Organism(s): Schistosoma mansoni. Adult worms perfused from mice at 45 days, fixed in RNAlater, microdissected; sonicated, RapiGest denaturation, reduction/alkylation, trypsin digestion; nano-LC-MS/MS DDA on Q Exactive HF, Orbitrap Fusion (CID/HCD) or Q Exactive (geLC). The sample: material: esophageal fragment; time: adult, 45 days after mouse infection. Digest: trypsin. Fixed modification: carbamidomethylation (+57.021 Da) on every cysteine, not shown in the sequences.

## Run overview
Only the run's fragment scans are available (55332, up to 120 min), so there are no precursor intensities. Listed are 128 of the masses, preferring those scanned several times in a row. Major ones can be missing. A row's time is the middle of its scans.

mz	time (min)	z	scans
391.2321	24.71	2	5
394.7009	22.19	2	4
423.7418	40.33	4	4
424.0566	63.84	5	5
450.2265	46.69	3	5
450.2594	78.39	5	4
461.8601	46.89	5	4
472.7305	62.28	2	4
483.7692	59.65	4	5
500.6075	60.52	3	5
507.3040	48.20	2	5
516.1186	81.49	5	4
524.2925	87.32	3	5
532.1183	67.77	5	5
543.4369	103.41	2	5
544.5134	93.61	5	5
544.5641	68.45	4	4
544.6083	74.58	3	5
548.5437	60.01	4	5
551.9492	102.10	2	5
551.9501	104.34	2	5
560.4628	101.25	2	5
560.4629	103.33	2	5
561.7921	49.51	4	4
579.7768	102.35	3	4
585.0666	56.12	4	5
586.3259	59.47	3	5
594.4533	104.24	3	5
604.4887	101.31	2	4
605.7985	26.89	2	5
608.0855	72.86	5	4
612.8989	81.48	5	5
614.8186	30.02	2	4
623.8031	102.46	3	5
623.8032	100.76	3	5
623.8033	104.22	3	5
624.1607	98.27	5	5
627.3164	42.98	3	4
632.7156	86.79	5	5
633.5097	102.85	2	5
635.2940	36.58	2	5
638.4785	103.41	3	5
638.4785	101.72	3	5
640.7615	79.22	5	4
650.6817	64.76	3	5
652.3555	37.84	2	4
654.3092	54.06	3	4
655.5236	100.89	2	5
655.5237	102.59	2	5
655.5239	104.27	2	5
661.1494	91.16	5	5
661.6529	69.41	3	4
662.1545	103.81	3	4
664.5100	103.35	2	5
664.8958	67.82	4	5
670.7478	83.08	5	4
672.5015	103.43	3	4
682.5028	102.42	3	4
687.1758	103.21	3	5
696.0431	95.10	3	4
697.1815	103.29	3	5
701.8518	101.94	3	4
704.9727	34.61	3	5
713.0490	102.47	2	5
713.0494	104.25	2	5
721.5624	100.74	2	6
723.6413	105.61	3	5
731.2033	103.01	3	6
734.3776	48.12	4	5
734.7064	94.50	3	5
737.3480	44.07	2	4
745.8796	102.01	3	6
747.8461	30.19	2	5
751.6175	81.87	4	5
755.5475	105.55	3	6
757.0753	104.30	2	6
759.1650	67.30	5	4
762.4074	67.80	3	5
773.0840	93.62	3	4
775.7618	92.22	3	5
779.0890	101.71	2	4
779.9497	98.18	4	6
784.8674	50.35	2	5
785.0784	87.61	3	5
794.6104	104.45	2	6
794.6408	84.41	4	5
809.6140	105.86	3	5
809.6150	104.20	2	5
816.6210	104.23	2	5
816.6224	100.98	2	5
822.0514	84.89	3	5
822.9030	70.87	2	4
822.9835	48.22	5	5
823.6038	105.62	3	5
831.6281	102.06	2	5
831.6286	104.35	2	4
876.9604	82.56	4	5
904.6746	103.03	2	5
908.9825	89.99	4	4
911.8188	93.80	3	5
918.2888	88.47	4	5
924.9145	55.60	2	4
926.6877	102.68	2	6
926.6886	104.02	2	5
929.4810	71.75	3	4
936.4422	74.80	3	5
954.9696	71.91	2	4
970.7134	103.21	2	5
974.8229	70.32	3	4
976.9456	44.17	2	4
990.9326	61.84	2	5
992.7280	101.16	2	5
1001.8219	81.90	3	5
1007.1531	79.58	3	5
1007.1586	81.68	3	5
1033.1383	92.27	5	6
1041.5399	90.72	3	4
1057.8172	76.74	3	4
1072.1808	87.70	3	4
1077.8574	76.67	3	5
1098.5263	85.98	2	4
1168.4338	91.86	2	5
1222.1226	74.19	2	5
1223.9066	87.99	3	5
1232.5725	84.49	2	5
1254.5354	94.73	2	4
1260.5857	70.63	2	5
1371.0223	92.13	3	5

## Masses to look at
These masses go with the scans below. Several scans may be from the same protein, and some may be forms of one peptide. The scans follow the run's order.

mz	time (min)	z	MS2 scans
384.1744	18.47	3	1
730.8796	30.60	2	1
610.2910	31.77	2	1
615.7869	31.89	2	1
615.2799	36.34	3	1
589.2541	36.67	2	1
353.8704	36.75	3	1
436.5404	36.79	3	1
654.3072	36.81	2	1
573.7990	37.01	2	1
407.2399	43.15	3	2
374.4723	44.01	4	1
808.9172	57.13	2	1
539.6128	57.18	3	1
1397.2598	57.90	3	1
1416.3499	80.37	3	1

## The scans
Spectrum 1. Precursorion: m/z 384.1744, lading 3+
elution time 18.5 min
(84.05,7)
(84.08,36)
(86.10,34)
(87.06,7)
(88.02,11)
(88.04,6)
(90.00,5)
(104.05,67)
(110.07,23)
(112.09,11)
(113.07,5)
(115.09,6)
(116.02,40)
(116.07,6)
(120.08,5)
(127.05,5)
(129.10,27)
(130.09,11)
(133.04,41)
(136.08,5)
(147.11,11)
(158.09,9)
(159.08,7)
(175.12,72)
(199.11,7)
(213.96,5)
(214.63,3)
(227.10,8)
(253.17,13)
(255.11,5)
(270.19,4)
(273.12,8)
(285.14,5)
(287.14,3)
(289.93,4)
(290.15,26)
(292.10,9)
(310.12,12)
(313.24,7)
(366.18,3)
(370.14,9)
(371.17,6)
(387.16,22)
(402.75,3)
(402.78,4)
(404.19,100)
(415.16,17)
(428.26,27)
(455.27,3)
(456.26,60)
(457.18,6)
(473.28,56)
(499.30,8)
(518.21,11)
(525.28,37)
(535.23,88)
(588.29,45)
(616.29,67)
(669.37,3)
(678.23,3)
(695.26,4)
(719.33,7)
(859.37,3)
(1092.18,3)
Peak identities: 86.10 immonium L/I; 87.06 immonium N; 88.04 immonium D; 104.05 immonium M; 112.09 immonium R-NH3; 133.04 immonium C(cam); 158.09 y1-NH3; 175.12 y1; 253.17 b2-NH3; 270.19 b2; 273.12 y2-NH3; 290.15 y2; 387.16 y3-NH3; 404.19 y3; 428.26 a4; 456.26 b4; 518.21 y4-NH3; 535.23 y4; 588.29 a5; 616.29 b5; 678.23 y5-NH3; 695.26 y5
Proposed peptides: {"LRDACMNDR": "99%"}
Protein: GDNF domain-containing protein (A0A5K4F6R0)

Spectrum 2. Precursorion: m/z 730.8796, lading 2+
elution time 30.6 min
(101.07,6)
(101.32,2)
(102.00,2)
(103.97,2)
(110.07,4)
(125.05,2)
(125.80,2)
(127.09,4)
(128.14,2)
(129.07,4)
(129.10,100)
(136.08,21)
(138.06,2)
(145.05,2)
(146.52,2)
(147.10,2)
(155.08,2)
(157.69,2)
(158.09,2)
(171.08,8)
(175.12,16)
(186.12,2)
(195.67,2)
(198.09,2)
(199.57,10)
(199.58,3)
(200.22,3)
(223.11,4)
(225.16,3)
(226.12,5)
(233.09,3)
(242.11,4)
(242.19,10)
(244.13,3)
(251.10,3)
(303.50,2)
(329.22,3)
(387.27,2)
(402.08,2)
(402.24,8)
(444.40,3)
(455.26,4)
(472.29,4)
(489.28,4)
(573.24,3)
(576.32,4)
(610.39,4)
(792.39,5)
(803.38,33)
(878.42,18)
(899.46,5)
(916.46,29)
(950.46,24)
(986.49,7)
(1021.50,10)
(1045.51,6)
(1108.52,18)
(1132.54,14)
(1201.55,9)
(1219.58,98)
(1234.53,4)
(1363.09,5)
Peak identities: 158.09 y1-NH3; 175.12 y1; 225.16 b2-NH3; 242.19 b2; 329.22 b3; 455.26 y4-NH3; 472.29 y4; 803.38 y7; 916.46 y8; 1045.51 y9; 1132.54 y10; 1201.55 y11-H2O; 1219.58 y11
Proposed peptides: {"LKSSELGNCPSLR": "99%"}
Protein: GDNF domain-containing protein (A0A5K4F6R0)

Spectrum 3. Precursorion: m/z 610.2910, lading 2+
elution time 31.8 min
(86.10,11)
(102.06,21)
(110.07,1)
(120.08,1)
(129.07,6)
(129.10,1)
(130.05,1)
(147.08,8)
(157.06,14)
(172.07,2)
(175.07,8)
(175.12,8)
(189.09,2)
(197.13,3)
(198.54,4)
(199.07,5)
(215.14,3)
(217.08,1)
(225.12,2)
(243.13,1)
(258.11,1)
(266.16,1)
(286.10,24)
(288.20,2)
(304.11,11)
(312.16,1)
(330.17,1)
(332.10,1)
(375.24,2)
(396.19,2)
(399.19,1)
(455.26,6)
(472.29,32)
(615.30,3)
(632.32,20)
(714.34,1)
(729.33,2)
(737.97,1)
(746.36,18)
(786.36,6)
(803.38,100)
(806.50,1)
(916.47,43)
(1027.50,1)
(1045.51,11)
Relative to scan 2, the neutral mass is about 241.18 Da lighter. The peaks in common include that scan's y1, y4, y7, y8 and y9.
Peak identities: 86.10 immonium L/I; 102.06 immonium E; 147.08 a2; 157.06 b2-H2O; 172.07 int(GN); 175.07 b2; 175.12 y1; 189.09 int(SE-CO); 199.07 int(SE-H2O); 215.14 int(EL-CO); 217.08 int(SE); 225.12 int(EL-H2O); 243.13 int(EL); 286.10 b3-H2O; 288.20 y2; 304.11 b3; 312.16 int(SEL-H2O); 330.17 int(SEL); 332.10 int(GNC); 375.24 y3; 399.19 b4-H2O; 455.26 y4-NH3; 472.29 y4; 615.30 y5-NH3; 632.32 y5; 729.33 y6-NH3; 746.36 y6; 786.36 y7-NH3; 803.38 y7; 916.47 y8; 1027.50 y9-H2O; 1045.51 y9
Proposed peptides: {"SSELGNCPSLR": "99%"}
Protein: GDNF domain-containing protein (A0A5K4F6R0)

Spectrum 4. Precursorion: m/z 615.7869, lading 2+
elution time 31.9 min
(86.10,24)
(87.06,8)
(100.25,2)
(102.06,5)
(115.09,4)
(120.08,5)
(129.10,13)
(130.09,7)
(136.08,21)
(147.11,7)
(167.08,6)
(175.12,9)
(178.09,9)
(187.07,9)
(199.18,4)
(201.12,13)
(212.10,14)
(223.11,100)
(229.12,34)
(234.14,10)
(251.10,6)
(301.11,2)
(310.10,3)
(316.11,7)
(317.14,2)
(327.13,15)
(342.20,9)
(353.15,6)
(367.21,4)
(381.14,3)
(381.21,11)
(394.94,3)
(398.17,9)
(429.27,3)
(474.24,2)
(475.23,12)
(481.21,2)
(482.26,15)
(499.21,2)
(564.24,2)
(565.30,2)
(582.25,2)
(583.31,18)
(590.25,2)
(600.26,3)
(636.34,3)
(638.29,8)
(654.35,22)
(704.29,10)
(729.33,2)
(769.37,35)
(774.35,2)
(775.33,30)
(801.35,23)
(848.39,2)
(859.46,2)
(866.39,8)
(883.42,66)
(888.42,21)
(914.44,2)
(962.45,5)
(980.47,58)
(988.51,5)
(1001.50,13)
Peak identities: 87.06 immonium N; 120.08 immonium F; 129.10 y1-H2O; 130.09 y1-NH3; 136.08 immonium Y; 147.11 y1; 212.10 int(PN); 223.11 a2; 234.14 y2; 251.10 b2; 301.11 int(NDA); 327.13 int(PND); 381.21 y3; 398.17 int(PNDA); 482.26 y4; 499.21 int(PNDAT); 565.30 y5-H2O; 583.31 y5; 600.26 int(PNDATT); 636.34 y6-H2O; 654.35 y6; 769.37 y7; 866.39 y8-NH3; 883.42 y8; 962.45 y9-H2O; 980.47 y9
Proposed peptides: {"SYPNDATTFSK": "99%"}
Protein: TROVE domain-containing protein (A0A5K4F375)
Apparently also in the isolation window: ADEIYYGNER, 2+, precursor 615.28. Ions: 175.12 y1; 187.07 b2; 316.11 b3; 475.23 y4; 638.29 y5; 801.35 y6; 914.44 y7

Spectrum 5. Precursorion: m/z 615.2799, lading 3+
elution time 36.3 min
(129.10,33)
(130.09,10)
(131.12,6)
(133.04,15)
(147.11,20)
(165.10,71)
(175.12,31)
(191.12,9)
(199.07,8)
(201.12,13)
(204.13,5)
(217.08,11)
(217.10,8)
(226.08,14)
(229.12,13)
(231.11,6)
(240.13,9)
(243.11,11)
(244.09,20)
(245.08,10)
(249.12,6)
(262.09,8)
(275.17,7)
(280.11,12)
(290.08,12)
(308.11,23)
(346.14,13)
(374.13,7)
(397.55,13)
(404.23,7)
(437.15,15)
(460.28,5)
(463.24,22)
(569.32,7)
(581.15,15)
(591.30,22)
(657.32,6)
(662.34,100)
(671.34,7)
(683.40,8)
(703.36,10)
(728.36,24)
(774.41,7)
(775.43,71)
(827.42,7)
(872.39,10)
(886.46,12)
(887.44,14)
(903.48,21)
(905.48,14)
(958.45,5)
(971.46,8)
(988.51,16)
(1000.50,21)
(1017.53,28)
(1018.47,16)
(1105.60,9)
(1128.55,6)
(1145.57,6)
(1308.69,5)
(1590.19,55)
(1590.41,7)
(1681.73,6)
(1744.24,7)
Peak identities: 133.04 immonium C(cam); 175.12 y1; 280.11 a2; 308.11 b2; 437.15 b3; 463.24 y3; 591.30 y4; 662.34 y5; 775.43 y6; 886.46 y7-NH3; 903.48 y7; 1000.50 y8-NH3; 1017.53 y8; 1128.55 y9-NH3
Proposed peptides: {"FCEFDQNQLAQCKR": "99%"}
Protein: TROVE domain-containing protein (A0A5K4F375)

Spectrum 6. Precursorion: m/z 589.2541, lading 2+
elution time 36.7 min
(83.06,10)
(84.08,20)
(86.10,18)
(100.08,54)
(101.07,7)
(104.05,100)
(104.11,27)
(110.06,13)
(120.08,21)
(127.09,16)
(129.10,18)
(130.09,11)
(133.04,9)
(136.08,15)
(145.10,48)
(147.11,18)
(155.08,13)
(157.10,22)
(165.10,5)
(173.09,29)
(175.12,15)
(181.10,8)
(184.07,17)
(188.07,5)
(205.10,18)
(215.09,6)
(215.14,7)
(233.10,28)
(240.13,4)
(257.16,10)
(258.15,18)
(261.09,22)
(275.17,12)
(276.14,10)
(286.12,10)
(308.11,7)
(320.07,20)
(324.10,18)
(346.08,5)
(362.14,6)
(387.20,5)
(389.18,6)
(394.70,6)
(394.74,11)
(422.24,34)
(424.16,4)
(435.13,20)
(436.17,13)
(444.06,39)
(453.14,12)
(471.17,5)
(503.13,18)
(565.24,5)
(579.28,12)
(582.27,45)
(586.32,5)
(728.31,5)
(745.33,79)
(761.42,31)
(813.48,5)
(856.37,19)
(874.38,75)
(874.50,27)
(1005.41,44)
Peak identities: 84.08 immonium K-NH3; 101.07 immonium Q; 104.05 immonium M; 120.08 immonium F; 129.10 y1-H2O; 130.09 y1-NH3; 133.04 immonium C(cam); 136.08 immonium Y; 145.10 a2; 147.11 y1; 155.08 b2-H2O; 173.09 b2; 205.10 int(TM-CO); 215.09 int(TM-H2O); 233.10 int(TM); 257.16 y2-H2O; 258.15 y2-NH3; 261.09 int(ME); 275.17 y2; 276.14 a3; 286.12 b3-H2O; 308.11 int(CF); 324.10 int(YC); 362.14 int(TME); 422.24 y3; 424.16 int(MEY); 435.13 int(EYC-H2O); 436.17 int(CFQ); 453.14 int(EYC); 471.17 int(YCF); 565.24 y4-NH3; 582.27 y4; 728.31 y5-NH3; 745.33 y5; 856.37 y6-H2O; 874.38 y6; 1005.41 y7
Proposed peptides: {"ATMEYCFQK": "99%"}
Protein: GDNF domain-containing protein (A0A5K4F6R0)

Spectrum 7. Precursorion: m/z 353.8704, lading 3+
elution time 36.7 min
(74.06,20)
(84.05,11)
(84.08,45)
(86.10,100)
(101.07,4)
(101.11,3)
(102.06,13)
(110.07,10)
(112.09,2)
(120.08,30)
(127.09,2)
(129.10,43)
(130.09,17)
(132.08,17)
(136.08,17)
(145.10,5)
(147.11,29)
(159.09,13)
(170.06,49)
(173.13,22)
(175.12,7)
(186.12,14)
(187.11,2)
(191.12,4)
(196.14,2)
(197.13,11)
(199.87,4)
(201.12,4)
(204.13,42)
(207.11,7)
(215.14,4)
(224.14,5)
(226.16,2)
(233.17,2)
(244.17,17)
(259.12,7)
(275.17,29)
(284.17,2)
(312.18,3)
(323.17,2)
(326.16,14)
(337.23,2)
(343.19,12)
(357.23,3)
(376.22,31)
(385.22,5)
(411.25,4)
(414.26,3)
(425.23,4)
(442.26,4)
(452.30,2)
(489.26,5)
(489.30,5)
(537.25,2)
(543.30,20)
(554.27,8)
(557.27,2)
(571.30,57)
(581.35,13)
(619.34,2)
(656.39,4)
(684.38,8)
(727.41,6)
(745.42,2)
Peak identities: 74.06 y1²⁺; 84.05 immonium E-H2O; 84.08 immonium K-NH3; 86.10 immonium L/I; 101.11 immonium K; 102.06 immonium E; 112.09 immonium R-NH3; 129.10 y1-H2O; 130.09 y1-NH3; 147.11 y1; 159.09 immonium W; 186.12 y2-H2O; 187.11 y2-NH3; 197.13 int(LT-H2O); 204.13 y2; 215.14 int(LT); 275.17 y3; 326.16 b2-NH3; 343.19 b2; 376.22 y4; 385.22 int(RVE); 414.26 a3; 425.23 b3-NH3; 442.26 b3; 489.30 y5; 543.30 a4; 554.27 b4-NH3; 571.30 b4; 656.39 a5; 684.38 b5
Proposed peptides: {"WRVELTAGK": "99%"}
Protein: TROVE domain-containing protein (A0A5K4F375)

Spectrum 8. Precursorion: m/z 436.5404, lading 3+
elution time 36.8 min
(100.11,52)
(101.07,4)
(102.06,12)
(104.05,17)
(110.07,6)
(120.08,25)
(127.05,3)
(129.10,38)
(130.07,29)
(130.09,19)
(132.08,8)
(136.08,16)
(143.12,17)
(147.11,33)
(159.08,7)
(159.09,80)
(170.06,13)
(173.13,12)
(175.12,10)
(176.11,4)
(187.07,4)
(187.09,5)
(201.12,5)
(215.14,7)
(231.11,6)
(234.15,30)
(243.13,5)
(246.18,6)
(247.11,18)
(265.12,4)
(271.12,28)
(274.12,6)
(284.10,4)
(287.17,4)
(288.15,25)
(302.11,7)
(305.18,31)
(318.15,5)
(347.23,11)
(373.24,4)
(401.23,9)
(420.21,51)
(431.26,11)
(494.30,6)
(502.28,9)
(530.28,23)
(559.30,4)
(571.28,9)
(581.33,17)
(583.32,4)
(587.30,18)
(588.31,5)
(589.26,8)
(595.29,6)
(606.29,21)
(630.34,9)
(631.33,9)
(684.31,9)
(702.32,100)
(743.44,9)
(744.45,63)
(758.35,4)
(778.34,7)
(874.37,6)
Peak identities: 102.06 immonium E; 104.05 immonium M; 129.10 y1-H2O; 130.09 y1-NH3; 147.11 y1; 159.08 int(AS); 159.09 immonium W; 187.07 int(EG); 201.12 b3²⁺; 215.14 int(LE-CO); 234.15 y2; 243.13 int(LE); 271.12 b2-NH3; 274.12 int(DW-CO); 287.17 y3-H2O; 288.15 b2; 302.11 int(DW); 305.18 y3; 373.24 a3; 401.23 b3; 420.21 y4; 502.28 a4; 530.28 b4; 559.30 a5; 587.30 b5; 589.26 y5-NH3; 606.29 y5; 684.31 b6-H2O; 702.32 b6; 778.34 y7
Proposed peptides: {"MRLEGDWDASK": "99%"}
Protein: TROVE domain-containing protein (A0A5K4F375)

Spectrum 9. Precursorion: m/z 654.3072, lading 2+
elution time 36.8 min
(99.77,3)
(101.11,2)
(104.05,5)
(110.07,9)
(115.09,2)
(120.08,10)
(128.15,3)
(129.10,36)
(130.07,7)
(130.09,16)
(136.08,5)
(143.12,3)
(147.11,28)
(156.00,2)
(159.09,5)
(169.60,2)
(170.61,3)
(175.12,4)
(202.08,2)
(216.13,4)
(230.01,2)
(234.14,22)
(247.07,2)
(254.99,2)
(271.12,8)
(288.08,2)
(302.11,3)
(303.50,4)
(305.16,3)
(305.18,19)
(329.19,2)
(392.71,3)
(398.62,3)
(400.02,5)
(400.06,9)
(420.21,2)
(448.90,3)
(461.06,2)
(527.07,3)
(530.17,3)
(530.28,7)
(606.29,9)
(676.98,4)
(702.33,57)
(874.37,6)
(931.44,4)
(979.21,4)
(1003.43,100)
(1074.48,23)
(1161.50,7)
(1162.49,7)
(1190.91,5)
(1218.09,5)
Same neutral mass as scan 8, in a different charge state and at about the same time. The peaks in common include that scan's b4, b6, y1, y2, y3, y4 and y5.
Peak identities: 101.11 immonium K; 104.05 immonium M; 129.10 y1-H2O; 130.09 y1-NH3; 147.11 y1; 159.09 immonium W; 216.13 y2-H2O; 234.14 y2; 271.12 b2-NH3; 302.11 int(DW); 305.18 y3; 420.21 y4; 530.28 b4; 606.29 y5; 702.33 b6; 1003.43 b8; 1074.48 b9; 1161.50 b10; 1162.49 b10 isotope
Proposed peptides: {"MRLEGDWDASK": "99%"}
Protein: TROVE domain-containing protein (A0A5K4F375)

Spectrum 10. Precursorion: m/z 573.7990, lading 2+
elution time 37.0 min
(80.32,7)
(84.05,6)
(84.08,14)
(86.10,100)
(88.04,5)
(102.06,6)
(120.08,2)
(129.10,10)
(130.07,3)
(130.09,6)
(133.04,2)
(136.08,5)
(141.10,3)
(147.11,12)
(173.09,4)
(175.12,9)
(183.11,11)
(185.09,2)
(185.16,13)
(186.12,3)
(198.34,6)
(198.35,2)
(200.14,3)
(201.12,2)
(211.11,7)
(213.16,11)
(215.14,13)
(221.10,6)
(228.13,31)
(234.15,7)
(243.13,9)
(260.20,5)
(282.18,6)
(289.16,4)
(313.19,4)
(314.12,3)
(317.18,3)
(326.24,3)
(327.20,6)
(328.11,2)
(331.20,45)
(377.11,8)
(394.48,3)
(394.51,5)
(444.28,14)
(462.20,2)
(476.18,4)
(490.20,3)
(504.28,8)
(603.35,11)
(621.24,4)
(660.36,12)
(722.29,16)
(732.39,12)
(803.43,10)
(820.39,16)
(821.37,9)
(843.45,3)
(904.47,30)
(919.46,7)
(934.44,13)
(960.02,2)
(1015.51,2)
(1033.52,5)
Peak identities: 84.08 immonium K-NH3; 86.10 immonium L/I; 88.04 immonium D; 129.10 y1-H2O; 130.09 y1-NH3; 133.04 immonium C(cam); 147.11 y1; 185.09 int(PS); 200.14 a2; 211.11 b2-NH3; 228.13 b2; 234.15 y2; 313.19 y3-H2O; 327.20 b3; 331.20 y3; 377.11 int(CTD); 444.28 y4; 476.18 int(VCTD); 490.20 int(CTDI); 660.36 y6; 820.39 y7; 919.46 y8
Proposed peptides: {"LNVCTDIPSK": "90%"}
Protein: a variant or close relative of TROVE domain-containing protein (A0A5K4F375)

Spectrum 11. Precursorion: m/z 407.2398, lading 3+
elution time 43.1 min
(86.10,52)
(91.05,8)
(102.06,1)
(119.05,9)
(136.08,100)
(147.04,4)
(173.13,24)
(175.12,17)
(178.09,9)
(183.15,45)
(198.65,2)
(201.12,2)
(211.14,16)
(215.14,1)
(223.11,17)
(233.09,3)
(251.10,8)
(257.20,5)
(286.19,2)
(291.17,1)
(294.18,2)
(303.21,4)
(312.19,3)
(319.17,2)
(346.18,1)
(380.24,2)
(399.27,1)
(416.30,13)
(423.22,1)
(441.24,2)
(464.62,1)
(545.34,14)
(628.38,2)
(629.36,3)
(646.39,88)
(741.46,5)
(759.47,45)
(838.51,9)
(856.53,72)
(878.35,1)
Peak identities: 86.10 immonium L/I; 102.06 immonium E; 136.08 immonium Y; 173.13 int(SI-CO); 175.12 y1; 183.15 int(IP-CO); 201.12 int(SI); 211.14 int(IP); 215.14 int(LT); 223.11 a2; 233.09 b2-H2O; 251.10 b2; 286.19 y2-NH3; 294.18 int(PLT-H2O); 303.21 y2; 312.19 int(PLT); 346.18 b3-H2O; 380.24 y6²⁺; 399.27 y3-NH3; 416.30 y3; 441.24 int(PLTE); 545.34 y4; 628.38 y5-H2O; 629.36 y5-NH3; 646.39 y5; 741.46 y6-H2O; 759.47 y6; 838.51 y7-H2O; 856.53 y7
Proposed peptides: {"YSIPLTELKR": "99%"}
Protein: GDNF domain-containing protein (A0A5K4F6R0)

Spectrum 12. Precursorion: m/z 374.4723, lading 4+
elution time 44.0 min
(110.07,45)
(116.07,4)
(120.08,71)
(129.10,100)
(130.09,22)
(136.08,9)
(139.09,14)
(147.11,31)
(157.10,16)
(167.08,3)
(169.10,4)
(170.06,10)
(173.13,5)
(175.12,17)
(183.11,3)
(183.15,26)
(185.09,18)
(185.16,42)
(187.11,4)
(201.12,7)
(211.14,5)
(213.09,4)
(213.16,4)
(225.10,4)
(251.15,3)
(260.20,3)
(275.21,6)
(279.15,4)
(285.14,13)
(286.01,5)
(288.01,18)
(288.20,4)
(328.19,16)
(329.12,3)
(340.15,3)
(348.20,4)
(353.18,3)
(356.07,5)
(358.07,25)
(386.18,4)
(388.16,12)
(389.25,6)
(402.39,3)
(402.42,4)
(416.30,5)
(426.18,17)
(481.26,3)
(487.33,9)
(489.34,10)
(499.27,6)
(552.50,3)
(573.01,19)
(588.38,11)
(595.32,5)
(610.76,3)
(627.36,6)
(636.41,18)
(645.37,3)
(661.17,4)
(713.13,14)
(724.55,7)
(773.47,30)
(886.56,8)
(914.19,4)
Peak identities: 110.07 immonium H; 120.08 immonium F; 129.10 y1-H2O; 130.09 y1-NH3; 147.11 y1; 185.16 a2; 213.16 b2; 275.21 y2; 328.19 b3; 348.20 int(PIH); 386.18 int(HFT); 489.34 y4; 499.27 int(IHFT); 636.41 y5; 773.47 y6; 886.56 y7
Proposed peptides: {"LVDPSPIHFTLKK": "99%"}
Protein: TROVE domain-containing protein (A0A5K4F375)

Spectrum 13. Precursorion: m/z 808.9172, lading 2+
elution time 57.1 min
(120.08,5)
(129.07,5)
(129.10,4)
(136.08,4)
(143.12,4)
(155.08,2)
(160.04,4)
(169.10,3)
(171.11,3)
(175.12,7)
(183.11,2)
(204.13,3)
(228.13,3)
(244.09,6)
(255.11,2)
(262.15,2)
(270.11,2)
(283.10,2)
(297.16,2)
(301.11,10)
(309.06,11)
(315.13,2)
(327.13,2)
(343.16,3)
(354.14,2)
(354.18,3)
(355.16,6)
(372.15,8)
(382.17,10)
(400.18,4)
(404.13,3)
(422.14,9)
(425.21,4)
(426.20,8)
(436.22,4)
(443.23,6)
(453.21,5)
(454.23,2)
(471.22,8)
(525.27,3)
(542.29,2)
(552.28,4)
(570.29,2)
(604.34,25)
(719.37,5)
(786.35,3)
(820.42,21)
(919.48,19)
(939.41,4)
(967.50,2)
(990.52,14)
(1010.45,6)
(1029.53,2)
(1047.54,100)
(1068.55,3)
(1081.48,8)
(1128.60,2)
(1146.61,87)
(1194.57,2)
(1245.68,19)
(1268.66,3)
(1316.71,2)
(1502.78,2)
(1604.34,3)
Peak identities: 129.07 b2; 143.12 int(AV-CO); 171.11 int(AV); 175.12 y1; 228.13 int(VGA); 244.09 int(AGD); 262.15 y2; 283.10 b4-H2O; 301.11 b4; 315.13 int(AGDA); 343.16 int(GDAV); 354.14 b5-H2O; 372.15 b5; 443.23 a6; 453.21 b6-H2O; 471.22 b6; 542.29 a7; 552.28 b7-H2O; 570.29 b7; 604.34 y5; 719.37 y6; 820.42 y7; 919.48 y8; 990.52 y9; 1029.53 y10-H2O; 1047.54 y10; 1128.60 y11-H2O; 1146.61 y11; 1245.68 y12; 1316.71 y13
Proposed peptides: {"GAGDAVVGAVTDTLQSR": "99%"}
Protein: TROVE domain-containing protein (A0A5K4F375)

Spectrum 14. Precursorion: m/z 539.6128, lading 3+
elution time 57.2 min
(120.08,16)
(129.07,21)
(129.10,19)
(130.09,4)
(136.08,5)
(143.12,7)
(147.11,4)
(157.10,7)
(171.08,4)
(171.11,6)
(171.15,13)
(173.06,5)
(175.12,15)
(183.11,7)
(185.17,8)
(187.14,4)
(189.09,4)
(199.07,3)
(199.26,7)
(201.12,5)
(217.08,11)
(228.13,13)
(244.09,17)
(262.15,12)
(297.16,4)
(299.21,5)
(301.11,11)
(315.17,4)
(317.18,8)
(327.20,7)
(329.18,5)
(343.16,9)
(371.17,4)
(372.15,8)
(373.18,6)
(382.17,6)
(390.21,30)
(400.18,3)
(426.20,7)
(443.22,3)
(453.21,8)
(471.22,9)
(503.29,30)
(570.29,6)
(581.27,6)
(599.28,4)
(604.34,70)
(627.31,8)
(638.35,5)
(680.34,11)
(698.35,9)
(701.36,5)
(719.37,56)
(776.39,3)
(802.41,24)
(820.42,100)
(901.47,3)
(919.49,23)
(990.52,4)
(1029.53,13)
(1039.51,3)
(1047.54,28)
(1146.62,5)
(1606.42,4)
Same neutral mass as scan 13, in a different charge state and at about the same time. Shared peaks include that scan's y2, y5, y6, y7, y8, y9, y10 and y11.
Peak identities: 129.07 b2; 129.10 int(VG-CO); 143.12 int(AV-CO); 157.10 int(VG); 171.11 int(AV); 173.06 int(GD); 175.12 y1; 183.11 int(VT-H2O); 189.09 int(TD-CO); 199.07 int(TD-H2O); 201.12 int(VT); 217.08 int(TD); 228.13 int(VGA); 244.09 int(AGD); 262.15 y2; 301.11 b4; 327.20 int(AVVG); 329.18 int(LQS); 343.16 int(GDAV); 372.15 b5; 373.18 y3-NH3; 390.21 y3; 443.22 a6; 453.21 b6-H2O; 471.22 b6; 503.29 y4; 570.29 b7; 604.34 y5; 627.31 b8; 680.34 b9-H2O; 698.35 b9; 701.36 y6-H2O; 719.37 y6; 802.41 y7-H2O; 820.42 y7; 901.47 y8-H2O; 919.49 y8; 990.52 y9; 1029.53 y10-H2O; 1047.54 y10; 1146.62 y11
Proposed peptides: {"GAGDAVVGAVTDTLQSR": "99%"}
Protein: TROVE domain-containing protein (A0A5K4F375)

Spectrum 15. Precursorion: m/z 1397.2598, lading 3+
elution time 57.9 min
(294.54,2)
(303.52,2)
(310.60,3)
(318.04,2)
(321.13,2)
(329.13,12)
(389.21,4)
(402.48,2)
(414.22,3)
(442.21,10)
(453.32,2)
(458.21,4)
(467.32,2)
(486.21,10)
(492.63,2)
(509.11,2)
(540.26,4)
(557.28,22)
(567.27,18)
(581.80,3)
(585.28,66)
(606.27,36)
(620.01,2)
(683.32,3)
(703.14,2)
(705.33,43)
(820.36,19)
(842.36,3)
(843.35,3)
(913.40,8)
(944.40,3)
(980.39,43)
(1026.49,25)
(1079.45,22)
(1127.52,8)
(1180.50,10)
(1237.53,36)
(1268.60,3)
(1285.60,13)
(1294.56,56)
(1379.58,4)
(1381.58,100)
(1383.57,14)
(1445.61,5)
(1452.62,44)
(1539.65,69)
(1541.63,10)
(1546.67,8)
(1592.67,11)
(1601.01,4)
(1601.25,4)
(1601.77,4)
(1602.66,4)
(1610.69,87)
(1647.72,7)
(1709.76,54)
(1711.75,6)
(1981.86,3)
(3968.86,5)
Peak identities: 321.13 b4-H2O; 329.13 int(PCA); 389.21 y3; 442.21 int(PCAL); 458.21 a5; 486.21 b5; 557.28 a6; 567.27 b6-H2O; 585.28 b6; 606.27 y5; 705.33 y6; 820.36 y7; 842.36 b8; 913.40 b9; 980.39 y8; 1026.49 b10; 1079.45 y9; 1127.52 b11; 1180.50 y10; 1237.53 y11; 1285.60 b13; 1294.56 y12; 1381.58 y13; 1445.61 b14; 1452.62 y14; 1539.65 y15; 1546.67 b15; 1592.67 y16-H2O; 1610.69 y16; 1647.72 b16; 1709.76 y17
Proposed peptides: {"GHSGFVPCALTSACTTNSDEDCIVASASGGTVCDVGCDVR": "99%"}
Protein: a variant or close relative of TROVE domain-containing protein (A0A5K4F375)

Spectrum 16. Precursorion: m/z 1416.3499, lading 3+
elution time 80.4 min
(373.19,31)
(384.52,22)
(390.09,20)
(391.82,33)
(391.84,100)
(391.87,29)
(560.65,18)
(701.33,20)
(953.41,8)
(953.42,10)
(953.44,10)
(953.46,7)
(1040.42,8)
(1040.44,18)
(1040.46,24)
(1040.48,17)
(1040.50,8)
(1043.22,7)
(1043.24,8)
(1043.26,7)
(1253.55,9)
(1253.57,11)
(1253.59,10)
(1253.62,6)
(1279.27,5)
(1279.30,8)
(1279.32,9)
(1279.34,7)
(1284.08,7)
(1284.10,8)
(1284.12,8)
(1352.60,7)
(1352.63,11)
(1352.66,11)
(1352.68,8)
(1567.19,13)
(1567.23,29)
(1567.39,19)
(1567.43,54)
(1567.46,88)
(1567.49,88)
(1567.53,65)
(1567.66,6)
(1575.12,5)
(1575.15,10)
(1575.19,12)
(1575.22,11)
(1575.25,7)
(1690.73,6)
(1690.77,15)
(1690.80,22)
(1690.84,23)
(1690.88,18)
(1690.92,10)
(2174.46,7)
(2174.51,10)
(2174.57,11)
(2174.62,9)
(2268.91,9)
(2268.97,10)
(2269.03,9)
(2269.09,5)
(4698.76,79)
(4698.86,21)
Peak identities: 373.19 b3; 953.44 y8; 1040.46 y9; 1253.57 y11; 1352.66 y12; 1690.84 y15
Proposed peptides: {"CLVEQIDKIDETYQLNSMFDLPLQVNVSSEQQGYNK as its M+1 isotope": "50%", "CLVEQIDKIDETYQLN(+0.98)SMFDLPLQVNVSSEQQGYNK": "5%"}
Deamidation and a 13C precursor both add about 1 Da.
Protein: TROVE domain-containing protein (A0A5K4F375), if the peptide is right

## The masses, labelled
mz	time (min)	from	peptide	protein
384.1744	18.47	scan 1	LRDACMNDR	GDNF domain-containing protein (A0A5K4F6R0)
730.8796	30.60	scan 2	LKSSELGNCPSLR	GDNF domain-containing protein (A0A5K4F6R0)
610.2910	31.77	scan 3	SSELGNCPSLR	GDNF domain-containing protein (A0A5K4F6R0)
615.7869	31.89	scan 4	SYPNDATTFSK	TROVE domain-containing protein (A0A5K4F375)
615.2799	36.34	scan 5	FCEFDQNQLAQCKR	TROVE domain-containing protein (A0A5K4F375)
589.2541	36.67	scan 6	ATMEYCFQK	GDNF domain-containing protein (A0A5K4F6R0)
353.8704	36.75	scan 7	WRVELTAGK	TROVE domain-containing protein (A0A5K4F375)
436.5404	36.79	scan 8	MRLEGDWDASK	TROVE domain-containing protein (A0A5K4F375)
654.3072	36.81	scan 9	MRLEGDWDASK	TROVE domain-containing protein (A0A5K4F375)
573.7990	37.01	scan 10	LNVCTDIPSK	a variant or close relative of TROVE domain-containing protein (A0A5K4F375)
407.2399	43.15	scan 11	YSIPLTELKR	GDNF domain-containing protein (A0A5K4F6R0)
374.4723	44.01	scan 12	LVDPSPIHFTLKK	TROVE domain-containing protein (A0A5K4F375)
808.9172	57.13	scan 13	GAGDAVVGAVTDTLQSR	TROVE domain-containing protein (A0A5K4F375)
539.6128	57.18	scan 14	GAGDAVVGAVTDTLQSR	TROVE domain-containing protein (A0A5K4F375)
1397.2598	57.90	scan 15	GHSGFVPCALTSACTTNSDEDCIVASASGGTVCDVGCDVR	a variant or close relative of TROVE domain-containing protein (A0A5K4F375)
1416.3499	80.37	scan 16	CLVEQIDKIDETYQLNSMFDLPLQVNVSSEQQGYNK as its M+1 isotope (only a guess)	TROVE domain-containing protein (A0A5K4F375), if the peptide is right

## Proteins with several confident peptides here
- Scans 1, 2, 3, 6 and 11: 5 peptides of GDNF domain-containing protein (A0A5K4F6R0). These scans cover residues 24-32, 36-54 and 68-80 of its 91 residues.
- Scans 4, 5, 7, 8, 9, 10, 12, 13, 14 and 15: 8 peptides of TROVE domain-containing protein (A0A5K4F375) or of its close relatives. Scan 16 may belong here too.